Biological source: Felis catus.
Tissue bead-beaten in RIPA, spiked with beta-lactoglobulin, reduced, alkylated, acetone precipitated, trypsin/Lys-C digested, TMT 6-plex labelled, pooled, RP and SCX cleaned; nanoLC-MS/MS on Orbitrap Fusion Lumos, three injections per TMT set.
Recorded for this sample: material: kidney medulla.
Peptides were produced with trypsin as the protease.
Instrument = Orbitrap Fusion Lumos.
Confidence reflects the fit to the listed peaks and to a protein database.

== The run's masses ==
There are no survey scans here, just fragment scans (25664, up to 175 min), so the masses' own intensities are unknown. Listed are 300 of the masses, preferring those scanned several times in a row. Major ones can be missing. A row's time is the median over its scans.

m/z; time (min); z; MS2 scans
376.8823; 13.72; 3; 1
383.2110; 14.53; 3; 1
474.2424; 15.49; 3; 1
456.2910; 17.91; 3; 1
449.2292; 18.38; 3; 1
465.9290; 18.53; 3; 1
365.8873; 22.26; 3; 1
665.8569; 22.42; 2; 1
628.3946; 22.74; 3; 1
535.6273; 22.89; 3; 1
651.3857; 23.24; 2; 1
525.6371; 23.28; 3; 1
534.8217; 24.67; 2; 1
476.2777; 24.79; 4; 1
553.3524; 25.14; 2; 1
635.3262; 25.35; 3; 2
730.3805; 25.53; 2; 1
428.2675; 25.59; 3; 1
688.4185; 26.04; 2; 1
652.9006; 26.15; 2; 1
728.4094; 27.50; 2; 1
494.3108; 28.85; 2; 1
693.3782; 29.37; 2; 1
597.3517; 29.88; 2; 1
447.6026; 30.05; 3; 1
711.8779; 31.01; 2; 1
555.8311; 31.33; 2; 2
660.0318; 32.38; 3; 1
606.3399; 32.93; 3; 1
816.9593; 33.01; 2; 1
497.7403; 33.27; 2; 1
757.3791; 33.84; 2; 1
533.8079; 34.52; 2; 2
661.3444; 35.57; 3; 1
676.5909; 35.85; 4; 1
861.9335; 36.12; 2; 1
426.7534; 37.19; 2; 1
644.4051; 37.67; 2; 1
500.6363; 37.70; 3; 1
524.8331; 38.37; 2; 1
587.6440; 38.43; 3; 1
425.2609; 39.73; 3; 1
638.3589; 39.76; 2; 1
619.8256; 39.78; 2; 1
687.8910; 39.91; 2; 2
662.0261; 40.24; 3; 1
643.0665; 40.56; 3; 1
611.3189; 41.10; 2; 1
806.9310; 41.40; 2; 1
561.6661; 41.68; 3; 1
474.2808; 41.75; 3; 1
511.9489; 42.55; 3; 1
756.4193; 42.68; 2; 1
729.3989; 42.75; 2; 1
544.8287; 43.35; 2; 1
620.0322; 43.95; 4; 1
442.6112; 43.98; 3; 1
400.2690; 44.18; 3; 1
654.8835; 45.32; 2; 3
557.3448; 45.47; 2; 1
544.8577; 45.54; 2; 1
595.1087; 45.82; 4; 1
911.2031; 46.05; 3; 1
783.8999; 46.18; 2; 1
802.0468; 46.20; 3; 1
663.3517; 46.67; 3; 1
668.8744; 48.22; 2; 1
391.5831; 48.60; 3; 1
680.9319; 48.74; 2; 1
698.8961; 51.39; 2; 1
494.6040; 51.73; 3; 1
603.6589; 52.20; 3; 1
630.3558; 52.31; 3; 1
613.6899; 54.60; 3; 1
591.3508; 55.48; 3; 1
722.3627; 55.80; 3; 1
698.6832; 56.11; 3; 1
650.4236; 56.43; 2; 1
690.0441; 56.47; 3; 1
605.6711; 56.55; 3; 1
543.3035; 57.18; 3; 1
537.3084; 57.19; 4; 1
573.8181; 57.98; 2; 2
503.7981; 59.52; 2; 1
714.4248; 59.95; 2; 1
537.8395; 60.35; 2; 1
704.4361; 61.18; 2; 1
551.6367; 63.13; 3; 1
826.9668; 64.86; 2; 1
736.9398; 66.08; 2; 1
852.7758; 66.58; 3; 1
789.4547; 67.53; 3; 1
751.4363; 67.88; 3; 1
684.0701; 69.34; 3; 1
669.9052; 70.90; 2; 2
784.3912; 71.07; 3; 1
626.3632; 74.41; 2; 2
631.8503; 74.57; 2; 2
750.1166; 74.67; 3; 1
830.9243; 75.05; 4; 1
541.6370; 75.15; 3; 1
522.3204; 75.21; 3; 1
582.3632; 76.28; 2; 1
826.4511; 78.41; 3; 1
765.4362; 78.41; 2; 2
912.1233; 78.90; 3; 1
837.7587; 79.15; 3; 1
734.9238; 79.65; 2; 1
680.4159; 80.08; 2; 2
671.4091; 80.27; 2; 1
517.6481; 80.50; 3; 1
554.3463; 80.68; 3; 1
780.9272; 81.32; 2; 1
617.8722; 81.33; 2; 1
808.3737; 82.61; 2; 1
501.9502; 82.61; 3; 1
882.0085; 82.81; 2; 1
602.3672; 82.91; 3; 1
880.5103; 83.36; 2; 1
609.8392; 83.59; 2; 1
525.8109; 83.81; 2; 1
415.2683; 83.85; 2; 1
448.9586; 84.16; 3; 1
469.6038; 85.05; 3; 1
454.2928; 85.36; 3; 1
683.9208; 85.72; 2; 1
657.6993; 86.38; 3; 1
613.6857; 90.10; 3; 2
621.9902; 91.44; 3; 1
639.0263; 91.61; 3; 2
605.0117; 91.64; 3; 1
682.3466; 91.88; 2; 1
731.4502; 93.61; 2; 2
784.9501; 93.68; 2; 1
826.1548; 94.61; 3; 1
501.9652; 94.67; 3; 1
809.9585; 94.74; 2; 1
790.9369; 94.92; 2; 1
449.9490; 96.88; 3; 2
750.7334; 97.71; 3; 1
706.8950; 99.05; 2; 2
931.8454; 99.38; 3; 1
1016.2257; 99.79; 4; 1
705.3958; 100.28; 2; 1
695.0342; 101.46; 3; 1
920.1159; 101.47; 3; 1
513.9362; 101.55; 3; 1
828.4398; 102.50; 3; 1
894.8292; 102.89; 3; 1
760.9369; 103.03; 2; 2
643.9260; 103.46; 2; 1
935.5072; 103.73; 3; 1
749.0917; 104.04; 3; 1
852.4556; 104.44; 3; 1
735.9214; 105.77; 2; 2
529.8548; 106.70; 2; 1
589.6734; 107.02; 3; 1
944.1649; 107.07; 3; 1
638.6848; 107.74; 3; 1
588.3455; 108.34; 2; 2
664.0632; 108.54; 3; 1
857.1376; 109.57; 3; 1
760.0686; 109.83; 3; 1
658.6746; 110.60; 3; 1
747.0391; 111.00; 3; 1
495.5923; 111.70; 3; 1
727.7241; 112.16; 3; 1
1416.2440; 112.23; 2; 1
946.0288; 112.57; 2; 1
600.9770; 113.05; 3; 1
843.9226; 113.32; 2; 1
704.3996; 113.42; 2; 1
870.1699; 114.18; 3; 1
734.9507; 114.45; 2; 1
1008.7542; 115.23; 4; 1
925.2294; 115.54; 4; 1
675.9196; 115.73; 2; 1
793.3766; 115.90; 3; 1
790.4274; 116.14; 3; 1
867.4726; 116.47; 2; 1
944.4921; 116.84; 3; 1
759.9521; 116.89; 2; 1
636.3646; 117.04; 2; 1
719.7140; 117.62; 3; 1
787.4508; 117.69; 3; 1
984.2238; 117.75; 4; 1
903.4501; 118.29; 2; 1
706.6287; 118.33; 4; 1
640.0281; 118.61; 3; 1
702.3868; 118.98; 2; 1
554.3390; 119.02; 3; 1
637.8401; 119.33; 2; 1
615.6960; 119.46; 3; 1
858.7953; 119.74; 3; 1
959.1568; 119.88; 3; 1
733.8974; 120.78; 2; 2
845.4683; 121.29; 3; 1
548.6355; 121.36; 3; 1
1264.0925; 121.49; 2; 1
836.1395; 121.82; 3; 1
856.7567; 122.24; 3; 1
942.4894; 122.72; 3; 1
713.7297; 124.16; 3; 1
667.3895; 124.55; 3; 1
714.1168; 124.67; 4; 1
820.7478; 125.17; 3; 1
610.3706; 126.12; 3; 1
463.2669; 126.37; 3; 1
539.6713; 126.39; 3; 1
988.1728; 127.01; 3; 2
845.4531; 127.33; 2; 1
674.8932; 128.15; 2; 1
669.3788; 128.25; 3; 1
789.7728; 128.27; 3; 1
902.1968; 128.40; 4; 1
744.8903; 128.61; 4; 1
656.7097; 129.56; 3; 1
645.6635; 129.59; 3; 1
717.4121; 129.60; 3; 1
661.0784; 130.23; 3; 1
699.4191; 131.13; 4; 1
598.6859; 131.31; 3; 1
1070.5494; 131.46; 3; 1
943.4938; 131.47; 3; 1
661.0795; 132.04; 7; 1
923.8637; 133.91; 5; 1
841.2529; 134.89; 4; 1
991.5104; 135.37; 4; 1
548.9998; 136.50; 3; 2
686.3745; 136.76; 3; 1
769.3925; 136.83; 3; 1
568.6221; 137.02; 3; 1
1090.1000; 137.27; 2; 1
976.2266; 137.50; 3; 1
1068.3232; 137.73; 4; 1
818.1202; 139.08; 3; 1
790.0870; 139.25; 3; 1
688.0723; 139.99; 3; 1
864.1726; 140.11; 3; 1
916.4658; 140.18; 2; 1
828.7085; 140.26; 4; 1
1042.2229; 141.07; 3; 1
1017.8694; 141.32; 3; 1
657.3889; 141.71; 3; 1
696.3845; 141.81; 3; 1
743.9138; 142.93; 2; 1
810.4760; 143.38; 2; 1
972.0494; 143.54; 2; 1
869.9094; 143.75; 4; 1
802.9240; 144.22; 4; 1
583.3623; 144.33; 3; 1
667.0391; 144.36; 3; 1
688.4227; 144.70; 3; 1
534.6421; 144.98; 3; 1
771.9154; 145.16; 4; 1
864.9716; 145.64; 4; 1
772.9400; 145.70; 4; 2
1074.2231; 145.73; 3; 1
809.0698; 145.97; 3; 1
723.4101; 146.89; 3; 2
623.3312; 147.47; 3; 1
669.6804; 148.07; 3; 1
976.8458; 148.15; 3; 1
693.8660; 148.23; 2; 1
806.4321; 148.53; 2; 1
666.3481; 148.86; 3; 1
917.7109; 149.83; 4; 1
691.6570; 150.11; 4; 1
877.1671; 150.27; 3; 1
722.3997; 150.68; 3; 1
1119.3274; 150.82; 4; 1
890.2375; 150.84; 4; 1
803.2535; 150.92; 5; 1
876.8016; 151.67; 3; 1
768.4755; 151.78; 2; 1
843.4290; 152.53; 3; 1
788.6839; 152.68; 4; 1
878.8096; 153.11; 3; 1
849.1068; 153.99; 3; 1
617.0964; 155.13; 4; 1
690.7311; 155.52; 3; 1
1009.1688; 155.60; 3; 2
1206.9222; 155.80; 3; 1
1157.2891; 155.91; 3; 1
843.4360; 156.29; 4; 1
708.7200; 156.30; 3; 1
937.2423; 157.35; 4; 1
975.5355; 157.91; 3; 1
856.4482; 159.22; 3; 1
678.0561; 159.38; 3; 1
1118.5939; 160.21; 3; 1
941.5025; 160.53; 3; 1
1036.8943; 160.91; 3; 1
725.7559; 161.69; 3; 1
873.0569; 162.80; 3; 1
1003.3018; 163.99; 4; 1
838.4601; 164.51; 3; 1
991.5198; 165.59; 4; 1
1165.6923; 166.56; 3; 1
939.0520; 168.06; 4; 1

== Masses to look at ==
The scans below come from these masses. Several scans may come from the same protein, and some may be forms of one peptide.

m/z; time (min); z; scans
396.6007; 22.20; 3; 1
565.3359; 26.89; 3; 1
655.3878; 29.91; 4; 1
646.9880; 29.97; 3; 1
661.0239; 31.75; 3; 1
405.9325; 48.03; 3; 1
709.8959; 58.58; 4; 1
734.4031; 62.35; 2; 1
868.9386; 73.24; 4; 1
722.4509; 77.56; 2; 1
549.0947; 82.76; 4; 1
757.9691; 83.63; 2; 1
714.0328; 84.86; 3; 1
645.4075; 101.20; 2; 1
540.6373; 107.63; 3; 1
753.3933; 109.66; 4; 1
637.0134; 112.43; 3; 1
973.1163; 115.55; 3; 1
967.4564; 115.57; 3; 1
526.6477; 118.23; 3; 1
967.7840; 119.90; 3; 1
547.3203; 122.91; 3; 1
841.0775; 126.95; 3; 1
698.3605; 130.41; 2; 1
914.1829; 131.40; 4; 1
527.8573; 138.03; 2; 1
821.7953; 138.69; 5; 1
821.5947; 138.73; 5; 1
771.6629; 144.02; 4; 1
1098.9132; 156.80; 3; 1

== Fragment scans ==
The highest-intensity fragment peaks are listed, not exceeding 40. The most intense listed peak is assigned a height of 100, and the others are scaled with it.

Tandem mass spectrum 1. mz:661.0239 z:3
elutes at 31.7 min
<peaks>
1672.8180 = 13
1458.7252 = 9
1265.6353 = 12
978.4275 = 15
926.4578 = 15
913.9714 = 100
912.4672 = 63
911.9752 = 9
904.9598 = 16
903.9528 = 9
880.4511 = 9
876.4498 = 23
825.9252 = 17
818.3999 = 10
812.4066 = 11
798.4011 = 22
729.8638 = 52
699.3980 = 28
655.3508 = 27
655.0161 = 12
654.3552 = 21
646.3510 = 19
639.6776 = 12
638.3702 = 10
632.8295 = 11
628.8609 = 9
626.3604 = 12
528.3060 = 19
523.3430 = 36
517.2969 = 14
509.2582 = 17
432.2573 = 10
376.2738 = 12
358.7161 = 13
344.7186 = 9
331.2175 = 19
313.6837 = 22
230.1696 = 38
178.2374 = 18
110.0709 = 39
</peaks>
Peak identities:
mz,ion
376.27,y1 +K[+229.1629]
523.34,y2 +F
638.37,y3 +D
798.40,y4 +C[+57.0215]
926.46,y5 +Q
1265.64,y8 +PLE
825.93,y11 2+ +TQR
331.22,b1 +[+229.1629]-T
358.72,b4 2+ +TQR
528.31,b7 2+ +PLE
1458.73,b10 +QC[+57.0215]D
729.86,b10 2+
699.40,b4-NH3
655.02,p-H2O 3+
655.35,p-NH3 3+
230.17,whole tag
Peptide candidates: {"[+229.1629]-TTQRPLEQC[+57.0215]DFK[+229.1629]": "99%"}

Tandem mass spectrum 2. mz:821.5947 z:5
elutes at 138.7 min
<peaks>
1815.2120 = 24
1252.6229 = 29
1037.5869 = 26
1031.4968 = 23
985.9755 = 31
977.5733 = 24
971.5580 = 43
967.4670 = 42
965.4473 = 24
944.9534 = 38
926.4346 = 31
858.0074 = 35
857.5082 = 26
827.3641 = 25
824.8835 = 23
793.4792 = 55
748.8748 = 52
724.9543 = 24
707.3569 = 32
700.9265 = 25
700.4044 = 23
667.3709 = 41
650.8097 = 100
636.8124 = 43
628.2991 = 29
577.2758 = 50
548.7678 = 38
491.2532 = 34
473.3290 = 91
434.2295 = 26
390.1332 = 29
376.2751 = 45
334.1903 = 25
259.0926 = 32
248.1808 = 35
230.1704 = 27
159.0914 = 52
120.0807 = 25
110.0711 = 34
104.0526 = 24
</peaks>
Peak identities:
mz,ion
827.36,y6
926.43,y7 +V
1252.62,y10 +NLV
967.47,y16 2+
1031.50,y17 2+ +Q
667.37,b4
334.19,b4 2+
434.23,b6 2+ +AE
491.25,b7 2+ +N
548.77,b8 2+ +N[+0.9840]
577.28,b9 2+ +G
650.81,b10 2+ +F
707.36,b11 2+ +I
965.45,b15 2+
748.87,b12-H2O 2+
259.09,internal EE
110.07,immonium H
120.08,immonium F
159.09,immonium W
230.17,whole tag
Peptide candidates: {"[+229.1629]-TQAHAENN[+0.9840]GFITWNDIQAC[+57.0215]VDHVNLVVQEEHER": "90%"}

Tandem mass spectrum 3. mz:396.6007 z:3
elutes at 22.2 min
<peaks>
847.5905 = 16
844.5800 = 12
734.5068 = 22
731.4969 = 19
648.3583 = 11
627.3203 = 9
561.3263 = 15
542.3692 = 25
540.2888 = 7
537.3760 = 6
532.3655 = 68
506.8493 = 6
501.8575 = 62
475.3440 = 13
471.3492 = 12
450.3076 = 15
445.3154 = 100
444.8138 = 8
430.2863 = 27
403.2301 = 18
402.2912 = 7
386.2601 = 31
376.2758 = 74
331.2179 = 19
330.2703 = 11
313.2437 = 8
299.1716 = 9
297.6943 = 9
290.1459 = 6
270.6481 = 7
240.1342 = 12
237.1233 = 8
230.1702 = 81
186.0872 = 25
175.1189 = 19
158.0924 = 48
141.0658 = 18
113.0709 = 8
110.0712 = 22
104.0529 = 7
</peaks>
Peak identities:
mz,ion
376.28,y1 +K[+229.1629]
475.34,y2 +V
532.37,y3 +G
445.32,y4 2+ +K[+229.1629]
501.86,y5 2+ +L
537.38,y6 2+ +A
186.09,b2 +NA
299.17,b3 +L
158.09,a2
471.35,internal LK[+229.1629]
230.17,whole tag
Peptide candidates: {"NALK[+229.1629]GVK[+229.1629]": "99%"}

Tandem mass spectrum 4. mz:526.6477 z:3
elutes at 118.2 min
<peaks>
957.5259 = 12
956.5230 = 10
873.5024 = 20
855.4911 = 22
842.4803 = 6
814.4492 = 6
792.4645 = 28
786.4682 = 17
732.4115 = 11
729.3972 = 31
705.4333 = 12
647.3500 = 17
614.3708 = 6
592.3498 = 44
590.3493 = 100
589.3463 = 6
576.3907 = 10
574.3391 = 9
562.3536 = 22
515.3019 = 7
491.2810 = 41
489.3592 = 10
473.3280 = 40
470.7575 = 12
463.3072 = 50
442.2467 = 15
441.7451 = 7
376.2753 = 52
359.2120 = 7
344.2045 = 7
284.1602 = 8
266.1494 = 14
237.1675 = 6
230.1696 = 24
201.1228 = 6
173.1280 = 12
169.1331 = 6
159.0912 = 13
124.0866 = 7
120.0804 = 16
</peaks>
Peak identities:
mz,ion
376.28,y1 +K[+229.1629]
463.31,y2 +S
592.35,y3 +E
705.43,y4 +L
792.46,y5 +S
491.28,b2 +[+229.1629]-FN
590.35,b3 +V
786.47,b5 +PV
873.50,b6 +S
574.34,y3-H2O
855.49,b6-H2O
562.35,a3
173.13,internal SL-CO
201.12,internal SL
266.15,internal PVS-H2O
284.16,internal PVS
120.08,immonium F
230.17,whole tag
Peptide candidates: {"[+229.1629]-FNVPVSLESK[+229.1629]": "99%"}

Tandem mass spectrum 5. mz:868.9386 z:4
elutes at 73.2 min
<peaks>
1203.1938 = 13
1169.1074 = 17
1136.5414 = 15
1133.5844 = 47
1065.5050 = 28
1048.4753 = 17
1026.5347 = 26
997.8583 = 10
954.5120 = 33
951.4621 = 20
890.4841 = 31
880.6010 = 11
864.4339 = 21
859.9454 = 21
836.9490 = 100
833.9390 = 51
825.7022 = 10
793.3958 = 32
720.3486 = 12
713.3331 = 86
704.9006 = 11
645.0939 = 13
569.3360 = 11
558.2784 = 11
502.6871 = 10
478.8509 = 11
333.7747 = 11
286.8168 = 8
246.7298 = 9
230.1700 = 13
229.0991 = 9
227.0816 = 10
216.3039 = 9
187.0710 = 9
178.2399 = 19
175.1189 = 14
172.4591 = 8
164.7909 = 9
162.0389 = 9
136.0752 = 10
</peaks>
Peak identities:
mz,ion
175.12,y1 +R
793.40,y6
864.43,y7 +A
951.46,y8 +S
1065.51,y9 +N
1136.54,y10 +A
713.33,b7
704.90,b11 2+
833.94,b13 2+ +EE
890.48,b14 2+ +L
954.51,b15 2+ +Q
1026.53,b17 2+ +SG
1133.58,b19 2+ +VD
1169.11,b20 2+ +A
1048.48,y9-NH3
187.07,internal AD
136.08,immonium Y
230.17,whole tag
Peptide candidates: {"RQGGQADPLQK[+229.1629]EELQSGVDAANSAAQQYQR": "90%"}

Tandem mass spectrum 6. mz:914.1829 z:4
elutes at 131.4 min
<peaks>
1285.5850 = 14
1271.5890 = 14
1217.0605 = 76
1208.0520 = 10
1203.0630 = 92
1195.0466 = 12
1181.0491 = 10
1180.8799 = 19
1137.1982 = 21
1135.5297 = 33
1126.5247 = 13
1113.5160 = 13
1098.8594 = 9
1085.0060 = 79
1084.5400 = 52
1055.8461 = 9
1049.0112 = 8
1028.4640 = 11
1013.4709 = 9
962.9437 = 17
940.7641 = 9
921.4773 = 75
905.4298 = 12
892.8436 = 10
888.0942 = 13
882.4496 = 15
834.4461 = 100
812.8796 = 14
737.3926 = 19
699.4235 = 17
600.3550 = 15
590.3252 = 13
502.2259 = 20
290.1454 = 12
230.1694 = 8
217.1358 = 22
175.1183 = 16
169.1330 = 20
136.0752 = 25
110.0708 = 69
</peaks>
Peak identities:
mz,ion
175.12,y1 +R
590.33,y5
737.39,y6 +F
834.45,y7 +P
921.48,y8 +S
1084.54,y9 +Y
888.09,y21 3+
1055.85,y25 3+
1098.86,y26 3+ +E
1137.20,y27 3+ +D
1180.88,y28 3+ +M
1085.01,b17 2+
1135.53,b18 2+ +T
1217.06,b19 2+ +Y
1285.59,b20 2+ +H
940.76,b22 3+ +YS
1126.52,b18-H2O 2+
1208.05,b19-H2O 2+
217.14,a2
110.07,immonium H
136.08,immonium Y
Peptide candidates: {"IMDELFQDRFFTREPQDTYHYSPFSSLQR": "99%"}

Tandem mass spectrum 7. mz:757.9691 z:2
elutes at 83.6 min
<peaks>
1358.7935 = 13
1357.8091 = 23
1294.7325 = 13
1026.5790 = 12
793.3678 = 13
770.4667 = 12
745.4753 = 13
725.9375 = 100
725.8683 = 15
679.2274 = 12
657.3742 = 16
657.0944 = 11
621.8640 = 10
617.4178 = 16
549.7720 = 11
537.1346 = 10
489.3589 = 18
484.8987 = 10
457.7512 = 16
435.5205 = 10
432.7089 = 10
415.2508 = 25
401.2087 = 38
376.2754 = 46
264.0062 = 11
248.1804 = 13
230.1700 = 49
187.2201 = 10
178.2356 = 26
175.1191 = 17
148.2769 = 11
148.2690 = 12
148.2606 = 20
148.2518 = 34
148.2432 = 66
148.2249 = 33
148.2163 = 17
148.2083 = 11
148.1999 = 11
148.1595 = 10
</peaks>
Peak identities:
mz,ion
376.28,y1 +K[+229.1629]
489.36,y2 +L
617.42,y3 +Q
745.48,y4 +Q
415.25,b2 +[+229.1629]-GQ
657.37,b4 +LE
770.47,b5 +L
1026.58,b7 +QQ
230.17,whole tag
Peptide candidates: {"[+229.1629]-GQLELQQLK[+229.1629]": "99%"}

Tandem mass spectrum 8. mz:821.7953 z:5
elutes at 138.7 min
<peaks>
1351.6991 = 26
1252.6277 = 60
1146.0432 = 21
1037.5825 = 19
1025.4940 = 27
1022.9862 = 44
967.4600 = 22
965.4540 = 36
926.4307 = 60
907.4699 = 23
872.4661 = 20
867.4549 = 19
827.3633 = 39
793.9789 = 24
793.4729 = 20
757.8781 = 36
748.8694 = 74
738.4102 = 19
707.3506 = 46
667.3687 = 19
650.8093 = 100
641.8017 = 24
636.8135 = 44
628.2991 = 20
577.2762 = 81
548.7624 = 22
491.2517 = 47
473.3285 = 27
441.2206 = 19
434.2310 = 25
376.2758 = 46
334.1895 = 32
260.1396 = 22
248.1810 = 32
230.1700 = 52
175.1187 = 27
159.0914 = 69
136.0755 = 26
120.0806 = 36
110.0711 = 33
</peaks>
Peak identities:
mz,ion
175.12,y1 +R
441.22,y3 +HE
827.36,y6 +QEE
926.43,y7 +V
1025.49,y8 +V
1252.63,y10 +NL
1351.70,y11 +V
967.46,y16 2+
667.37,b4
334.19,b4 2+
738.41,b5 +A
867.45,b6 +E
434.23,b6 2+
491.25,b7 2+ +N
548.76,b8 2+ +N[+0.9840]
577.28,b9 2+ +G
650.81,b10 2+ +F
707.35,b11 2+ +I
757.88,b12 2+ +T
965.45,b15 2+ +WND
1022.99,y17-NH3 2+
641.80,b10-H2O 2+
748.87,b12-H2O 2+
110.07,immonium H
120.08,immonium F
159.09,immonium W
230.17,whole tag
Peptide candidates: {"[+229.1629]-TQAHAENN[+0.9840]GFITWNDIQAC[+57.0215]VDHVNLVVQEEHER as its M+1 isotope": "90%"}

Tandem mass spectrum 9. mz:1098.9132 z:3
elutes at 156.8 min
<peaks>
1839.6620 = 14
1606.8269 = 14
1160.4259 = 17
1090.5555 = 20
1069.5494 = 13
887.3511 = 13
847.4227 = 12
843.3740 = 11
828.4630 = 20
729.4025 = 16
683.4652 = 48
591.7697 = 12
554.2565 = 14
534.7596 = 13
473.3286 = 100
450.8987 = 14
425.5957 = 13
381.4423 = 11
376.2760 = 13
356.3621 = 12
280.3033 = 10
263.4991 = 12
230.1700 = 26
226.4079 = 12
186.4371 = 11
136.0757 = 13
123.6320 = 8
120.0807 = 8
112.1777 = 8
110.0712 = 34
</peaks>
Peak identities: no assignments
Peptide candidates: unknown

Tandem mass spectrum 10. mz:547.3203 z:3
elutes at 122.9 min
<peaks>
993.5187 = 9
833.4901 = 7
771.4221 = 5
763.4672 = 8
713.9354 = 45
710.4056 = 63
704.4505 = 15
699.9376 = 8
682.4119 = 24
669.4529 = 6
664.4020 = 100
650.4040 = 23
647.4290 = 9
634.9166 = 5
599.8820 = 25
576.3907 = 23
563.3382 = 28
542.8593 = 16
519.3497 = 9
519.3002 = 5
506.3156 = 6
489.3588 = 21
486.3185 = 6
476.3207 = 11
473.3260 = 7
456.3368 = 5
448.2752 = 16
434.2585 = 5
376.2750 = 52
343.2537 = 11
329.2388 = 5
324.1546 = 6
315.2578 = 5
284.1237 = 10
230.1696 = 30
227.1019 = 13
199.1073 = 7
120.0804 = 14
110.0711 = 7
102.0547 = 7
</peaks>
Peak identities:
mz,ion
376.28,y1 +K[+229.1629]
489.36,y2 +L
576.39,y3 +S
647.43,y4 +A
704.45,y5 +G
833.49,y6 +E
343.25,b1 +[+229.1629]-L
506.32,b2 +Y
563.34,b3 +G
710.41,b4 +F
993.52,b7 +PEG
315.26,a1
682.41,a4
284.12,internal PEG
102.05,immonium E
120.08,immonium F
230.17,whole tag
Peptide candidates: {"[+229.1629]-LYGFPEGASLK[+229.1629]": "99%"}

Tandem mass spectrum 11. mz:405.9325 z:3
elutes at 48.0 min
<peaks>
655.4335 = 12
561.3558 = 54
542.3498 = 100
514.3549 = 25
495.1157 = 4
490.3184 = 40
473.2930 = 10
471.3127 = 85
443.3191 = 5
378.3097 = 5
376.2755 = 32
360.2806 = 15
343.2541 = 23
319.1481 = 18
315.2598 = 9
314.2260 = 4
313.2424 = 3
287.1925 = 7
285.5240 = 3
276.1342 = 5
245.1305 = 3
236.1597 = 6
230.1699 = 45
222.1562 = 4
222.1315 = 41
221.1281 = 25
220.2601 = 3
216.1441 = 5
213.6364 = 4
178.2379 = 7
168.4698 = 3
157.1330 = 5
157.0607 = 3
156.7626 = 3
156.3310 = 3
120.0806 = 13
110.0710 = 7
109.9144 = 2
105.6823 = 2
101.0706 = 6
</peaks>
Peak identities:
mz,ion
376.28,y1 +K[+229.1629]
490.32,y2 +N
561.36,y3 +A
343.25,b1 +[+229.1629]-I
471.31,b2 +Q
542.35,b3 +A
655.43,b4 +I
473.29,y2-NH3
315.26,a1
443.32,a2
514.35,a3
101.07,immonium Q
230.17,whole tag
Peptide candidates: {"[+229.1629]-IQAIANK[+229.1629]": "98%"}

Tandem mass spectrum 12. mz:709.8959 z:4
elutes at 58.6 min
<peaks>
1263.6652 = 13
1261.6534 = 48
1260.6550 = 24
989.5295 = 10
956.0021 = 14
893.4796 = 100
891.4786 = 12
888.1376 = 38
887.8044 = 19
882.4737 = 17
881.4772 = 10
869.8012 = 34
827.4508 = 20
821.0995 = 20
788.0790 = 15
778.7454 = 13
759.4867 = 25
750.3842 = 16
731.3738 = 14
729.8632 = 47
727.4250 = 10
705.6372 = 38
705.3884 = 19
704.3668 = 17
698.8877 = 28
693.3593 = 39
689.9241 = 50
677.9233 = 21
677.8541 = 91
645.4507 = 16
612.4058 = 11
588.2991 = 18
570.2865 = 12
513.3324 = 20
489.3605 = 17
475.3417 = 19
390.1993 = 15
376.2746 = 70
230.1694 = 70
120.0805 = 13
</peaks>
Peak identities:
mz,ion
376.27,y1 +K[+229.1629]
475.34,y2 +V
645.45,y4 +GL
759.49,y5 +N
689.92,y8 2+ +FK[+229.1629]D
827.45,y10 2+ +C[+57.0215]D
891.48,y11 2+ +Q
956.00,y12 2+ +E
729.86,b10 2+
693.36,b13 3+ +FK[+229.1629]D
731.37,b14 3+ +N
750.38,b15 3+ +G
788.08,b16 3+ +L
821.10,b17 3+ +V
882.47,y11-H2O 2+
705.39,p-H2O 4+
705.64,p-NH3 4+
120.08,immonium F
230.17,whole tag
Peptide candidates: {"[+229.1629]-TTQRPLEQC[+57.0215]DFK[+229.1629]DNGLVK[+229.1629]": "99%"}

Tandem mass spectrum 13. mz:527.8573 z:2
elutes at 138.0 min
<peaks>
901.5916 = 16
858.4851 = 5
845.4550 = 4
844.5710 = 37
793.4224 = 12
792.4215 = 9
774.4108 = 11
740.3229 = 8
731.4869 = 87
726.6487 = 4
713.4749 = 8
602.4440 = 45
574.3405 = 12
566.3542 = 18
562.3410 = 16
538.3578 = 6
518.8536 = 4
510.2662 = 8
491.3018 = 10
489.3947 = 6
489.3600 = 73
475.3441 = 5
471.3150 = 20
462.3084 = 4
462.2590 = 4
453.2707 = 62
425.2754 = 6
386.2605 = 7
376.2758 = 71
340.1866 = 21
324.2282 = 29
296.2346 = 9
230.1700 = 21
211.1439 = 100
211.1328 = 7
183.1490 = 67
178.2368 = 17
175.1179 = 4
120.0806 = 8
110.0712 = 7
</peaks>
Peak identities:
mz,ion
376.28,y1 +K[+229.1629]
489.36,y2 +L
602.44,y3 +L
844.57,y5 +EL
471.32,y6 2+ +P
211.14,b2 +LP
340.19,b3 +E
453.27,b4 +L
566.35,b5 +L
462.31,y6-H2O 2+
183.15,a2
425.28,a4
538.36,a5
518.85,p-H2O 2+
230.17,whole tag
Peptide candidates: {"LPELLLK[+229.1629]": "99%"}

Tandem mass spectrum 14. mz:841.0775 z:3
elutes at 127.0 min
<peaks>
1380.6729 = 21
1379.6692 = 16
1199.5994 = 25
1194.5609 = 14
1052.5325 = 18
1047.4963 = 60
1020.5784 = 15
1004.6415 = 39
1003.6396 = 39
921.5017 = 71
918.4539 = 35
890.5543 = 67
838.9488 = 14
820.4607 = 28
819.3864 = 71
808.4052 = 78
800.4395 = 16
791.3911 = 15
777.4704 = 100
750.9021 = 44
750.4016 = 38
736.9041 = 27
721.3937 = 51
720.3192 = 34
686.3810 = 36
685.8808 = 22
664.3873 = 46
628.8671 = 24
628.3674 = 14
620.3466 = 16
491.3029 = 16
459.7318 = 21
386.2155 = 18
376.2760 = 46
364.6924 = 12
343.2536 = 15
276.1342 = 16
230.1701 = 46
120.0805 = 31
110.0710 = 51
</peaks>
Peak identities:
mz,ion
386.22,y3 +PNR
808.41,y7
1052.53,y9 +ML
1199.60,y10 +F
720.32,b4
819.39,b5 +V
918.45,b6 +V
1047.50,b7 +E
1194.56,b8 +F
791.39,a5
110.07,immonium H
120.08,immonium F
230.17,whole tag
Peptide candidates: {"[+229.1629]-DNTC[+57.0215]VVEFQFMLPTSHPNR": "99%"}

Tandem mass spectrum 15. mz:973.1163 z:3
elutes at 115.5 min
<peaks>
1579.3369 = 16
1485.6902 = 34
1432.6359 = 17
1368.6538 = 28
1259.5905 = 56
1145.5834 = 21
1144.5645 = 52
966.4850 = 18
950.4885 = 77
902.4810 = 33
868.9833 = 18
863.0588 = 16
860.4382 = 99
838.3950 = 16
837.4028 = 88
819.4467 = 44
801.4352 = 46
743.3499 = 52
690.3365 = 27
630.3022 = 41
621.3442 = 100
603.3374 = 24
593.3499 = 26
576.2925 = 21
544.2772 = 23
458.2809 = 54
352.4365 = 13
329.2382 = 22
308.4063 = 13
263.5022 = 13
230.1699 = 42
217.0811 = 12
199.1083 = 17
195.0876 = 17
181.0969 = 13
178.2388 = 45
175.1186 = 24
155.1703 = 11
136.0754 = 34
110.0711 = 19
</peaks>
Peak identities:
mz,ion
175.12,y1 +R
576.29,y4 +C[+57.0215]IQ
690.34,y5 +N
837.40,y6 +F
950.49,y7 +L
544.28,y8 2+ +H
1144.56,y9 +G
1259.59,y10 +N[+0.9840]
630.30,y10 2+
1485.69,y12 +PE
743.35,y12 2+
329.24,b1 +[+229.1629]-V
458.28,b2 +E
621.34,b3 +Y
819.45,b5 +PT
966.49,b6 +M[+15.9949]
1432.64,b10
603.34,b3-H2O
801.44,b5-H2O
902.48,b6-CH4SO
1368.65,b10-CH4SO
593.35,a3
181.10,internal PT-H2O
195.09,internal GH
199.11,internal PT
217.08,internal TD
110.07,immonium H
136.08,immonium Y
230.17,whole tag
Peptide candidates: {"[+229.1629]-VEYPTM[+15.9949]YSTDPEN[+0.9840]GHLFNC[+57.0215]IQR": "40%", "none of these": "60%"}

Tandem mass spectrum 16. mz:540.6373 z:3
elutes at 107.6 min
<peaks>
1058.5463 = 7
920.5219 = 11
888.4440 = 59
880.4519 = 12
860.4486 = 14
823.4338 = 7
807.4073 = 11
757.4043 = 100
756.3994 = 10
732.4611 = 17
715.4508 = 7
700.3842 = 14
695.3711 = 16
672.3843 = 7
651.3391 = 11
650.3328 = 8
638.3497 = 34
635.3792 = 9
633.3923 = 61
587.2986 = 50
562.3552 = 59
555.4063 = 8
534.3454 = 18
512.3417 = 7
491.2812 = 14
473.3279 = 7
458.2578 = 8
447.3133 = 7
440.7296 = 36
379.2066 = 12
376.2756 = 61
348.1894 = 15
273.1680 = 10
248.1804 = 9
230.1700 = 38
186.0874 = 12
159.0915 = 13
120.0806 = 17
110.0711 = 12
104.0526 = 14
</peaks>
Peak identities:
mz,ion
376.28,y1 +K[+229.1629]
562.36,y2 +W
633.39,y3 +A
732.46,y4 +V
920.52,y6 +GM
458.26,b3 +[+229.1629]-GGN
587.30,b4 +E
700.38,b5 +I
757.40,b6 +G
888.44,b7 +M
1058.55,b9 +VA
273.17,y2-NH3 2+
672.38,a5
860.45,a7
104.05,immonium M
159.09,immonium W
230.17,whole tag
Peptide candidates: {"[+229.1629]-GGNEIGMVAWK[+229.1629]": "99%"}

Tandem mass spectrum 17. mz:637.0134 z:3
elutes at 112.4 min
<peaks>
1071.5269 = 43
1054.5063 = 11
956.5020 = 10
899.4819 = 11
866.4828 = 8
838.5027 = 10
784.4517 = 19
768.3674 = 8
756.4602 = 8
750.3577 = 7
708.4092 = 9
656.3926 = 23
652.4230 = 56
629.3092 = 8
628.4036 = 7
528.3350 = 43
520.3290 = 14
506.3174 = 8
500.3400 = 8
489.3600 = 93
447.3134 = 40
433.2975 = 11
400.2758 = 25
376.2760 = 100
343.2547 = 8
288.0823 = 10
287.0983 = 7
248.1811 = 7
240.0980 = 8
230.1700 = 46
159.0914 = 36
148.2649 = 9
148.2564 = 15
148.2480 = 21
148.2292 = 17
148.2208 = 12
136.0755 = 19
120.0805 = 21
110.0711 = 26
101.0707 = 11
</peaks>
Peak identities:
mz,ion
376.28,y1 +K[+229.1629]
489.36,y2 +L
652.42,y3 +Y
838.50,y4 +W
400.28,b2 +[+229.1629]-GL
528.34,b3 +Q
656.39,b4 +Q
784.45,b5 +Q
899.48,b6 +N[+0.9840]
956.50,b7 +G
1071.53,b8 +D
1054.51,b8-NH3
500.34,a3
756.46,a5
288.08,internal N[+0.9840]GD
101.07,immonium Q
136.08,immonium Y
159.09,immonium W
230.17,whole tag
Peptide candidates: {"[+229.1629]-GLQQQN[+0.9840]GDWYLK[+229.1629]": "99%"}

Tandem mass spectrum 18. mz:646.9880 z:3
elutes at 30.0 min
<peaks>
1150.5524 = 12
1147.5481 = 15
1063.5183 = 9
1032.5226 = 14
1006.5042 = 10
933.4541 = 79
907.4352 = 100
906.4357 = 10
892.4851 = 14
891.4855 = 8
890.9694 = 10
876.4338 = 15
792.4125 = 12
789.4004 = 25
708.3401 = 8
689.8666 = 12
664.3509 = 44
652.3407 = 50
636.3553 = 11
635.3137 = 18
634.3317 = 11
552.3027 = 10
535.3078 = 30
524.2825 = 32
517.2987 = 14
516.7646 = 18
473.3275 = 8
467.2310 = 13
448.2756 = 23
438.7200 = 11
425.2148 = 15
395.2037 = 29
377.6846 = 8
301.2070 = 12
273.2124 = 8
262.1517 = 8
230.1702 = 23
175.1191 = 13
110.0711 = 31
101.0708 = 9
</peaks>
Peak identities:
mz,ion
175.12,y1 +R
262.15,y2 +S
425.21,y3 +Y
524.28,y4 +V
652.34,y5 +Q
789.40,y6 +H
395.20,y6 2+
876.43,y7 +S
438.72,y7 2+
933.45,y8 +G
467.23,y8 2+
1032.52,y9 +V
516.76,y9 2+
1147.55,y10 +D
301.21,b1 +[+229.1629]-A
448.28,b2 +F
535.31,b3 +S
664.35,b4 +E
792.41,b5 +Q
907.44,b6 +D
1006.50,b7 +V
1063.52,b8 +G
1150.55,b9 +S
708.34,b11 2+ +HQ
634.33,y5-H2O
635.31,y5-NH3
517.30,b3-H2O
273.21,a1
636.36,a4
101.07,immonium Q
110.07,immonium H
230.17,whole tag
Peptide candidates: {"[+229.1629]-AFSEQDVGSHQVYSR": "99%"}

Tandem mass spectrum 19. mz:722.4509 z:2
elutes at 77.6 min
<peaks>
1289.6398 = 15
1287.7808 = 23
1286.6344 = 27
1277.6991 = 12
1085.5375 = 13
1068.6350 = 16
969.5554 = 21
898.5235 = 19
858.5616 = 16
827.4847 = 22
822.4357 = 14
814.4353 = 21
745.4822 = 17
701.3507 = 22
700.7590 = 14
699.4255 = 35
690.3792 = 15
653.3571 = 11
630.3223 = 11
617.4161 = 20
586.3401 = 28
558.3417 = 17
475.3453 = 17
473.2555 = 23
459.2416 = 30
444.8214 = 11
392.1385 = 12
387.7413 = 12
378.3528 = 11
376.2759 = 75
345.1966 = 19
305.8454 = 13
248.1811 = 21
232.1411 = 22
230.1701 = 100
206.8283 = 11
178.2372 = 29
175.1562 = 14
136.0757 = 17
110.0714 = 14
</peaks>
Peak identities:
mz,ion
376.28,y1 +K[+229.1629]
475.35,y2 +V
617.42,y4 +AA
745.48,y5 +Q
858.56,y6 +I
345.20,b1 +[+229.1629]-D
473.26,b2 +Q
586.34,b3 +L
699.43,b4 +I
827.48,b5 +Q
898.52,b6 +A
969.56,b7 +A
1068.64,b8 +V
558.34,a3
230.17,whole tag
Peptide candidates: {"[+229.1629]-DQLIQAAVK[+229.1629]": "99%"}

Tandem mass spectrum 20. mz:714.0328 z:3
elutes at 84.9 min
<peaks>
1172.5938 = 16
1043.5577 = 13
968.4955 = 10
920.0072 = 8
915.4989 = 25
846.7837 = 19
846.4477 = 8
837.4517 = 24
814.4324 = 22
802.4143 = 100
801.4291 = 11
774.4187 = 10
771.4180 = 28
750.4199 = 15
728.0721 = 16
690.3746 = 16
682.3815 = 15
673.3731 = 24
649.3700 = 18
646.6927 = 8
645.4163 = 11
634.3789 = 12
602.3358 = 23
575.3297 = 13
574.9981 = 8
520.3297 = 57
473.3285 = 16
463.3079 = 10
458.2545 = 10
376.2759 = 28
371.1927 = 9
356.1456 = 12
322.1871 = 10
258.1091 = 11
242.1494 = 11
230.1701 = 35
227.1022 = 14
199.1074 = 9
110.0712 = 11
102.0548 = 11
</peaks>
Peak identities:
mz,ion
376.28,y1 +K[+229.1629]
463.31,y2 +S
520.33,y3 +G
649.37,y4 +E
750.42,y5 +T
837.45,y6 +S
968.50,y7 +M
602.34,b4
673.37,b5 +A
802.41,b6 +E
915.50,b7 +L
1043.56,b8 +Q
1172.59,b9 +E
774.42,a6
242.15,internal LQ
258.11,internal QE
371.19,internal ELQ
102.05,immonium E
230.17,whole tag
Peptide candidates: {"[+229.1629]-AVSDAELQEMSTEGSK[+229.1629]": "99%"}

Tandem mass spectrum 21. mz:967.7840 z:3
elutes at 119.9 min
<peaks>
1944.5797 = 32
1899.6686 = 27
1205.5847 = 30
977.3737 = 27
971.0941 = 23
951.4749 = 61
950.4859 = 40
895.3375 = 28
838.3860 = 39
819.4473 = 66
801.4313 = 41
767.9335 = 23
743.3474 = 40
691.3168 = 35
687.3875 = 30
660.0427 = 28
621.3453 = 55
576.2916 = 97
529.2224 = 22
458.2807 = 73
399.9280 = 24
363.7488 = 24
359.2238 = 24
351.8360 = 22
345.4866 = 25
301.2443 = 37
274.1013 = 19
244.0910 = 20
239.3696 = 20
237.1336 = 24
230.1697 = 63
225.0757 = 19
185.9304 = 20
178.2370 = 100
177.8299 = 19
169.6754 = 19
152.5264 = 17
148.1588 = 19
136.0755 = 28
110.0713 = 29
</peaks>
Peak identities:
mz,ion
576.29,y4
691.32,y5 +N[+0.9840]
838.39,y6 +F
951.47,y7 +L
743.35,y12 2+
458.28,b2 +[+229.1629]-VE
621.35,b3 +Y
819.45,b5 +PT
950.49,b6 +M
801.43,b5-H2O
301.24,a1
244.09,internal EN
110.07,immonium H
136.08,immonium Y
230.17,whole tag
Peptide candidates: {"[+229.1629]-VEYPTMYSTDPENGHLFN[+0.9840]C[+57.0215]IQR": "90%"}

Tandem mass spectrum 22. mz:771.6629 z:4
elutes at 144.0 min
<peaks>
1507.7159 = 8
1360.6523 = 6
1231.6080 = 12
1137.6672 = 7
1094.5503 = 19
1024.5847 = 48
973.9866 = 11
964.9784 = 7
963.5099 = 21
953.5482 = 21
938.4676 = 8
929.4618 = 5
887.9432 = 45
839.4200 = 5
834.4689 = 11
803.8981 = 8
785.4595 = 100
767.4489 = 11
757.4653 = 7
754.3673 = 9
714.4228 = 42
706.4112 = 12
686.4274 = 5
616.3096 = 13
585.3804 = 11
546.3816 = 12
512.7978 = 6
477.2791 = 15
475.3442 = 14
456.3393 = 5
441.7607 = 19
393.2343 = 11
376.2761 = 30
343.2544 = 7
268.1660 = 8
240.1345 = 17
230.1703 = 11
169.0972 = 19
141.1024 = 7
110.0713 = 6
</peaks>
Peak identities:
mz,ion
376.28,y1 +K[+229.1629]
475.34,y2 +V
546.38,y3 +A
706.41,y4 +C[+57.0215]
834.47,y5 +Q
963.51,y6 +E
1094.55,y7 +M
1231.61,y8 +H
616.31,y8 2+
1360.65,y9 +E
1507.72,y10 +F
754.37,y10 2+
803.90,y11 2+ +V
839.42,y12 2+ +A
887.94,y13 2+ +P
938.47,y14 2+ +T
973.99,y15 2+ +A
343.25,b1 +[+229.1629]-I
456.34,b2 +I
585.38,b3 +E
714.42,b4 +E
785.46,b5 +A
953.55,b7 +PA
1024.58,b8 +A
1137.67,b9 +I
929.46,y14-H2O 2+
964.98,y15-H2O 2+
767.45,b5-H2O
686.43,a4
757.47,a5
141.10,internal AP-CO
169.10,internal AP
240.13,internal APA
268.17,internal PAV
110.07,immonium H
230.17,whole tag
Peptide candidates: {"[+229.1629]-IIEEAPAAIATPAVFEHMEQC[+57.0215]AVK[+229.1629]": "99%"}

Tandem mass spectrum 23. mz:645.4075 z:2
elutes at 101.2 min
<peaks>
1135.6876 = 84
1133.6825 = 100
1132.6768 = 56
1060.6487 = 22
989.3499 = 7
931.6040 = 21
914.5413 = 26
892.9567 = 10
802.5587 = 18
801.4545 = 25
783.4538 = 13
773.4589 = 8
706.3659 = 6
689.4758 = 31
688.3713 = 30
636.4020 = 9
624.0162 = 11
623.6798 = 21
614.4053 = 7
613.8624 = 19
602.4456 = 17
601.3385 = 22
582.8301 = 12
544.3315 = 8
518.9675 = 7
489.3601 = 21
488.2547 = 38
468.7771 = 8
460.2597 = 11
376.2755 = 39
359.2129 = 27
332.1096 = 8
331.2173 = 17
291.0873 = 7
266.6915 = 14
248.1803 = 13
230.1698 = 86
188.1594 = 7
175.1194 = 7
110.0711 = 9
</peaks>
Peak identities:
mz,ion
376.28,y1 +K[+229.1629]
489.36,y2 +L
689.48,y4 +LS
802.56,y5 +L
931.60,y6 +E
359.21,b1 +[+229.1629]-E
488.25,b2 +E
601.34,b3 +L
801.45,b5 +LS
914.54,b6 +L
331.22,a1
460.26,a2
773.46,a5
636.40,p-H2O 2+
230.17,whole tag
Peptide candidates: {"[+229.1629]-EELLSLK[+229.1629]": "25%", "[+229.1629]-EEIISLK[+229.1629]": "25%", "[+229.1629]-EELISLK[+229.1629]": "25%", "[+229.1629]-EELSLLK[+229.1629]": "20%"}

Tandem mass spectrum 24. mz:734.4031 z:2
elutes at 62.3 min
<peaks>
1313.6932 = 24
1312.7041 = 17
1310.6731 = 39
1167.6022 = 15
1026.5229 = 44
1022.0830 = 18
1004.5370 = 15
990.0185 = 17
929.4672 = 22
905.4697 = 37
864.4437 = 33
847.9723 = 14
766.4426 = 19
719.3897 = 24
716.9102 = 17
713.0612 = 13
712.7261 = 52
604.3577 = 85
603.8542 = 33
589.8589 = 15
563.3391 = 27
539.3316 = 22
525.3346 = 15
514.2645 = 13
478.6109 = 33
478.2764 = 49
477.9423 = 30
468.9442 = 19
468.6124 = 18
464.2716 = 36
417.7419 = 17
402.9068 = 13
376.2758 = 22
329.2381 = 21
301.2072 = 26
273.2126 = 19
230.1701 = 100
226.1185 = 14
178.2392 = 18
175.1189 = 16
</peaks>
Peak identities:
mz,ion
376.28,y1 +K[+229.1629]
604.36,y3 +NN
719.39,y4 +D
905.47,y5 +W
1004.54,y6 +V
1167.60,y7 +Y
301.21,b1 +[+229.1629]-A
464.27,b2 +Y
563.34,b3 +V
864.44,b5 +WD
273.21,a1
230.17,whole tag
Peptide candidates: {"[+229.1629]-AYVWDNNK[+229.1629]": "99%"}

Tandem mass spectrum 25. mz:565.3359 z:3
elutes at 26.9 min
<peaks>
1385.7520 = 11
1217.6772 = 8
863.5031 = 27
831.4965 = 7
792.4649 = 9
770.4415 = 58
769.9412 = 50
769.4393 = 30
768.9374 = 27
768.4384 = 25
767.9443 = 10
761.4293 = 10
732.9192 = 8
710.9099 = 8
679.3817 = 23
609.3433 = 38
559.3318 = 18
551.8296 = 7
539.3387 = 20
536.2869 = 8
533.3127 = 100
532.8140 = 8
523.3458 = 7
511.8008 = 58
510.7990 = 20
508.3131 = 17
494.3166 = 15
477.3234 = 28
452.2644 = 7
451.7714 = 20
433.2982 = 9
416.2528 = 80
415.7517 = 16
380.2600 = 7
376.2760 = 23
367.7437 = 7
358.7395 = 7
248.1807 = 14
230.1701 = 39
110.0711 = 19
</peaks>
Peak identities:
mz,ion
376.28,y1 +K[+229.1629]
477.32,y2 +T
679.38,y4 +SD
792.46,y5 +L
863.50,y6 +A
358.74,b2 2+ +[+229.1629]-K[+229.1629]E
831.50,b3 +D
416.25,b3 2+
451.77,b4 2+ +A
508.31,b5 2+ +L
551.83,b6 2+ +S
1217.68,b7 +D
609.34,b7 2+
559.33,p-H2O 3+
230.17,whole tag
Peptide candidates: {"[+229.1629]-K[+229.1629]EDALSDTK[+229.1629]": "99%"}

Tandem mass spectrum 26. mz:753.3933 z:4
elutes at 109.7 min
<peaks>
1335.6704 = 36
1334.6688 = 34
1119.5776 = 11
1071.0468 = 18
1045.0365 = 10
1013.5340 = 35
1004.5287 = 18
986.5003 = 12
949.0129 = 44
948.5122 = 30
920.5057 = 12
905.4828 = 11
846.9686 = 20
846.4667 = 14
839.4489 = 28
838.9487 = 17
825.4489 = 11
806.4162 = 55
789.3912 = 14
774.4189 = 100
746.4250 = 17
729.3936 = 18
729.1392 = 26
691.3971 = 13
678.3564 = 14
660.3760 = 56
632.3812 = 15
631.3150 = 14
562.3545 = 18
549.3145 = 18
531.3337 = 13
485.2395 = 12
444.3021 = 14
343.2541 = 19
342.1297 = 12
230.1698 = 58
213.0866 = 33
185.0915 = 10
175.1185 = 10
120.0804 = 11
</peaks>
Peak identities:
mz,ion
175.12,y1 +R
549.31,y4 +LNF
678.36,y5 +E
806.42,y6 +Q
905.48,y7 +V
1334.67,y12
846.47,y13 2+ +K[+229.1629]
948.51,y15 2+ +GF
343.25,b1 +[+229.1629]-I
444.30,b2 +T
531.33,b3 +S
660.38,b4 +E
774.42,b5 +N
986.50,b7 +PD
838.95,b11 2+
789.39,y6-NH3
1004.53,y16-NH3 2+
1045.04,b16-NH3 2+
632.38,a4
746.43,a5
185.09,internal PS
213.09,internal PD
342.13,internal PDE
562.35,internal GFK[+229.1629]
691.40,internal EGFK[+229.1629]
120.08,immonium F
230.17,whole tag
839.45,b11 2+ isotope
846.97,y13 2+ isotope
949.01,y15 2+ isotope
1335.67,y12 isotope
Peptide candidates: {"[+229.1629]-ITSENPDEGFK[+229.1629]PSSGTVQELNFR": "99%"}

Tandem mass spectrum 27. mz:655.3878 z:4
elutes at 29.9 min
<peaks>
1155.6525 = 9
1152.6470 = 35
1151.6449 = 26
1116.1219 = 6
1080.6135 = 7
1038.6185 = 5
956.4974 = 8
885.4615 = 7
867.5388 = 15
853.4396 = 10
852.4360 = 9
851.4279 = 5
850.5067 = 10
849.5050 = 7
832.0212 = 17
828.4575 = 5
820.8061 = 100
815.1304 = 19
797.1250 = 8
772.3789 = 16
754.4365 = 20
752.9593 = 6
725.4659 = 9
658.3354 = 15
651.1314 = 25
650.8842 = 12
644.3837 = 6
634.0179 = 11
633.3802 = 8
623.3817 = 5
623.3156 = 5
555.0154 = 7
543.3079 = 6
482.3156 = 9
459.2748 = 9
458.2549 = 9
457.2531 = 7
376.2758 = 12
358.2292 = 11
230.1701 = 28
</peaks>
Peak identities:
mz,ion
376.28,y1 +K[+229.1629]
482.32,y4 2+ +TEK[+229.1629]
725.47,y6 2+ +K[+229.1629]E
832.02,y8 2+ +NV
555.02,y8 3+
867.54,y9 2+ +A
1038.62,y12 2+ +DNL
754.44,y14 3+ +GQ
358.23,b1 +[+229.1629]-Q
543.31,b3 +GQ
658.34,b4 +D
772.38,b5 +N
885.46,b6 +L
956.50,b7 +A
828.46,b11 2+
650.88,p-H2O 4+
651.13,p-NH3 4+
230.17,whole tag
Peptide candidates: {"[+229.1629]-QGQDNLANVK[+229.1629]ETEK[+229.1629]K[+229.1629]": "99%"}

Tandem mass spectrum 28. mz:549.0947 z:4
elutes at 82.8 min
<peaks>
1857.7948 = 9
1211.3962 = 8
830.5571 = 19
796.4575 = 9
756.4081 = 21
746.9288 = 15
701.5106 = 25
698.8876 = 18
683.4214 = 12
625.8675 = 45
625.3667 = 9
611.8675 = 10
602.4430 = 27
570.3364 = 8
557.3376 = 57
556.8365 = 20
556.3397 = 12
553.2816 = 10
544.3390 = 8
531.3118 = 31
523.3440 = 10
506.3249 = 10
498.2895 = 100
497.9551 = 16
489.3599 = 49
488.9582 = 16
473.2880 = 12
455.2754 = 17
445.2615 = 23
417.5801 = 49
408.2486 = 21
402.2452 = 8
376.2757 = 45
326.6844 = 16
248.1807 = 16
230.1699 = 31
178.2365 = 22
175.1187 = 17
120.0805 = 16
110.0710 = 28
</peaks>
Peak identities:
mz,ion
376.28,y1 +K[+229.1629]
489.36,y2 +I
602.44,y3 +L
701.51,y4 +V
830.56,y5 +E
445.26,b2 +[+229.1629]-TN
756.41,b5 +PVD
557.34,b6 2+ +K[+229.1629]
625.87,b7 2+ +H
417.58,b7 3+
455.28,b8 3+ +L
746.93,b9 2+ +E
498.29,b9 3+
796.46,b10 2+ +V
531.31,b10 3+
110.07,immonium H
230.17,whole tag
Peptide candidates: {"[+229.1629]-TNPVDK[+229.1629]HLEVLIK[+229.1629]": "99%"}

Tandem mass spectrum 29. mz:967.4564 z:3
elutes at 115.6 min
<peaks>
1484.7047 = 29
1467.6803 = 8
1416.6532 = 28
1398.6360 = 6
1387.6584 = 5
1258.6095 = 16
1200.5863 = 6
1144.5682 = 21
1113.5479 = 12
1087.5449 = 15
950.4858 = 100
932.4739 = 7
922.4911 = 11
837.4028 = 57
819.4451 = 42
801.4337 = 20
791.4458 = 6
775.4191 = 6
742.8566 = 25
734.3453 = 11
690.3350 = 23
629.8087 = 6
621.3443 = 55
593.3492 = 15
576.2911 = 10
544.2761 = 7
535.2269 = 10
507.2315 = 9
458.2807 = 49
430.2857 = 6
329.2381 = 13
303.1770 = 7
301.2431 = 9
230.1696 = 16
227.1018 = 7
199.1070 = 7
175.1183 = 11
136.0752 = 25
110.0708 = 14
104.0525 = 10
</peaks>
Compared with scan 21, this peptide measures about 0.98 Da lighter. The peaks in common include scan 21's b2, b3, b5, b6 and y4. Shifted by that mass, divided by the ion's charge: scan 21's y5 to 690.34, y6 to 837.40, y12 2+ to 742.86.
Peak identities:
mz,ion
175.12,y1 +R
303.18,y2 +Q
576.29,y4 +C[+57.0215]I
690.34,y5 +N
837.40,y6 +F
1087.54,y8 +HL
544.28,y8 2+
1144.57,y9 +G
1258.61,y10 +N
629.81,y10 2+
1387.66,y11 +E
1484.70,y12 +P
742.86,y12 2+
329.24,b1 +[+229.1629]-V
458.28,b2 +E
621.34,b3 +Y
819.45,b5 +PT
950.49,b6 +M
1113.55,b7 +Y
1200.59,b8 +S
1416.65,b10 +TD
1467.68,y12-NH3
734.35,y12-NH3 2+
801.43,b5-H2O
932.47,b6-H2O
1398.64,b10-H2O
301.24,a1
430.29,a2
593.35,a3
791.45,a5
922.49,a6
199.11,internal PT
227.10,internal PE
535.23,internal PENGH
104.05,immonium M
110.07,immonium H
136.08,immonium Y
230.17,whole tag
Peptide candidates: {"[+229.1629]-VEYPTMYSTDPENGHLFNC[+57.0215]IQR": "99%"}

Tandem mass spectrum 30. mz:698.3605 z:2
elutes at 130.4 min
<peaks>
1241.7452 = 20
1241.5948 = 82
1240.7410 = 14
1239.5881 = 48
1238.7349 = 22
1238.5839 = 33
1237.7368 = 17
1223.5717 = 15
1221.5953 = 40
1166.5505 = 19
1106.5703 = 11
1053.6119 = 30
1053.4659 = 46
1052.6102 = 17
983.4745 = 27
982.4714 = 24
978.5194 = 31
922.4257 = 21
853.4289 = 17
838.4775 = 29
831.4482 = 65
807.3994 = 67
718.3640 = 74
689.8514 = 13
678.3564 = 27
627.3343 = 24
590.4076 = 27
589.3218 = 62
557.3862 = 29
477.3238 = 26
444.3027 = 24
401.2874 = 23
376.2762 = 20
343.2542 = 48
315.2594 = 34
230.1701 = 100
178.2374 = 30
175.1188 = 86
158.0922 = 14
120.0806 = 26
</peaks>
Peak identities:
mz,ion
175.12,y1 +R
678.36,y5
807.40,y6 +E
922.43,y7 +D
1053.47,y8 +M
343.25,b1 +[+229.1629]-I
589.32,b3 +MD
718.36,b4 +E
831.45,b5 +L
978.52,b6 +F
1106.57,b7 +Q
1221.60,b8 +D
158.09,y1-NH3
315.26,a1
689.85,p-NH3 2+
120.08,immonium F
230.17,whole tag
Peptide candidates: {"[+229.1629]-IMDELFQDR": "99%"}

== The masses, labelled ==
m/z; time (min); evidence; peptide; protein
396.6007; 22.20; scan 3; NALK[+229.1629]GVK[+229.1629]; CLU
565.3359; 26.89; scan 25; [+229.1629]-K[+229.1629]EDALSDTK[+229.1629]; CLU
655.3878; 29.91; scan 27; [+229.1629]-QGQDNLANVK[+229.1629]ETEK[+229.1629]K[+229.1629]; ERP29
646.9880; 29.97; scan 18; [+229.1629]-AFSEQDVGSHQVYSR; CD34
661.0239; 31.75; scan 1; [+229.1629]-TTQRPLEQC[+57.0215]DFK[+229.1629]; CAMP
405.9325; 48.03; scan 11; [+229.1629]-IQAIANK[+229.1629]; BDH1
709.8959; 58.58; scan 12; [+229.1629]-TTQRPLEQC[+57.0215]DFK[+229.1629]DNGLVK[+229.1629]; CAMP
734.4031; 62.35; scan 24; [+229.1629]-AYVWDNNK[+229.1629]; ACACA
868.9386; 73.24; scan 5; RQGGQADPLQK[+229.1629]EELQSGVDAANSAAQQYQR; IQGAP1
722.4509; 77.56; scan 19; [+229.1629]-DQLIQAAVK[+229.1629]; ATPAF2
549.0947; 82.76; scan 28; [+229.1629]-TNPVDK[+229.1629]HLEVLIK[+229.1629]; SCP2
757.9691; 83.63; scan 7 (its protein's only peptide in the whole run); [+229.1629]-GQLELQQLK[+229.1629]; BCAR1 (rests on one peptide)
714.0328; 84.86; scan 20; [+229.1629]-AVSDAELQEMSTEGSK[+229.1629]; CLU
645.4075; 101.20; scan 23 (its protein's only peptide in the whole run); [+229.1629]-EELLSLK[+229.1629] (only a guess); DSP, if the peptide is right (rests on one peptide)
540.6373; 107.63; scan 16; [+229.1629]-GGNEIGMVAWK[+229.1629]; ACACA
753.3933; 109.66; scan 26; [+229.1629]-ITSENPDEGFK[+229.1629]PSSGTVQELNFR; ACACA
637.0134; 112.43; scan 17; [+229.1629]-GLQQQN[+0.9840]GDWYLK[+229.1629]; IQGAP1
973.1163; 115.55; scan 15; [+229.1629]-VEYPTM[+15.9949]YSTDPEN[+0.9840]GHLFNC[+57.0215]IQR (only a guess); MGST3, if the peptide is right
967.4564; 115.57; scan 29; [+229.1629]-VEYPTMYSTDPENGHLFNC[+57.0215]IQR; MGST3
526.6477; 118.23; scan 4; [+229.1629]-FNVPVSLESK[+229.1629]; SARNP
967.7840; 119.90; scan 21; [+229.1629]-VEYPTMYSTDPENGHLFN[+0.9840]C[+57.0215]IQR; MGST3
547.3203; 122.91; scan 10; [+229.1629]-LYGFPEGASLK[+229.1629]; PHYH
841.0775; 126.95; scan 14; [+229.1629]-DNTC[+57.0215]VVEFQFMLPTSHPNR; ACACA
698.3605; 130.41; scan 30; [+229.1629]-IMDELFQDR; CLU
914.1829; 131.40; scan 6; IMDELFQDRFFTREPQDTYHYSPFSSLQR; CLU
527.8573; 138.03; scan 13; LPELLLK[+229.1629]; ACACA
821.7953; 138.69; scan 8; [+229.1629]-TQAHAENN[+0.9840]GFITWNDIQAC[+57.0215]VDHVNLVVQEEHER as its M+1 isotope; IQGAP1
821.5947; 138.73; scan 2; [+229.1629]-TQAHAENN[+0.9840]GFITWNDIQAC[+57.0215]VDHVNLVVQEEHER; IQGAP1
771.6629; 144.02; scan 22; [+229.1629]-IIEEAPAAIATPAVFEHMEQC[+57.0215]AVK[+229.1629]; ACACA
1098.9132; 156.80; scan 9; unknown; -

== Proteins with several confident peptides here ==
- Scans 1 and 12: 2 peptides of Cathelicidin antimicrobial peptide C-terminal domain-containing protein (CAMP, A0ABI8AQL2). These scans cover residues 121-138 of its 204 residues.
- Scans 2, 5, 8 and 17: 3 peptides of IQ motif containing GTPase activating protein 1 (IQGAP1, A0ABI7Y4J9). These scans cover residues 337-348, 358-387 and 506-538 of its 1657 residues.
- Scans 3, 6, 20, 25 and 30: 5 peptides of Clusterin (CLU, A0ABI7ZKA1). These scans cover residues 35-50, 58-64, 91-99 and 196-224 of its 458 residues.
- Scans 13, 14, 16, 22, 24 and 26: 6 peptides of Acetyl-CoA carboxylase 1 (ACACA, A0ABI8ACI9). These scans cover residues 257-263, 426-449, 549-571, 1212-1230, 1692-1702 and 2300-2307 of its 2385 residues.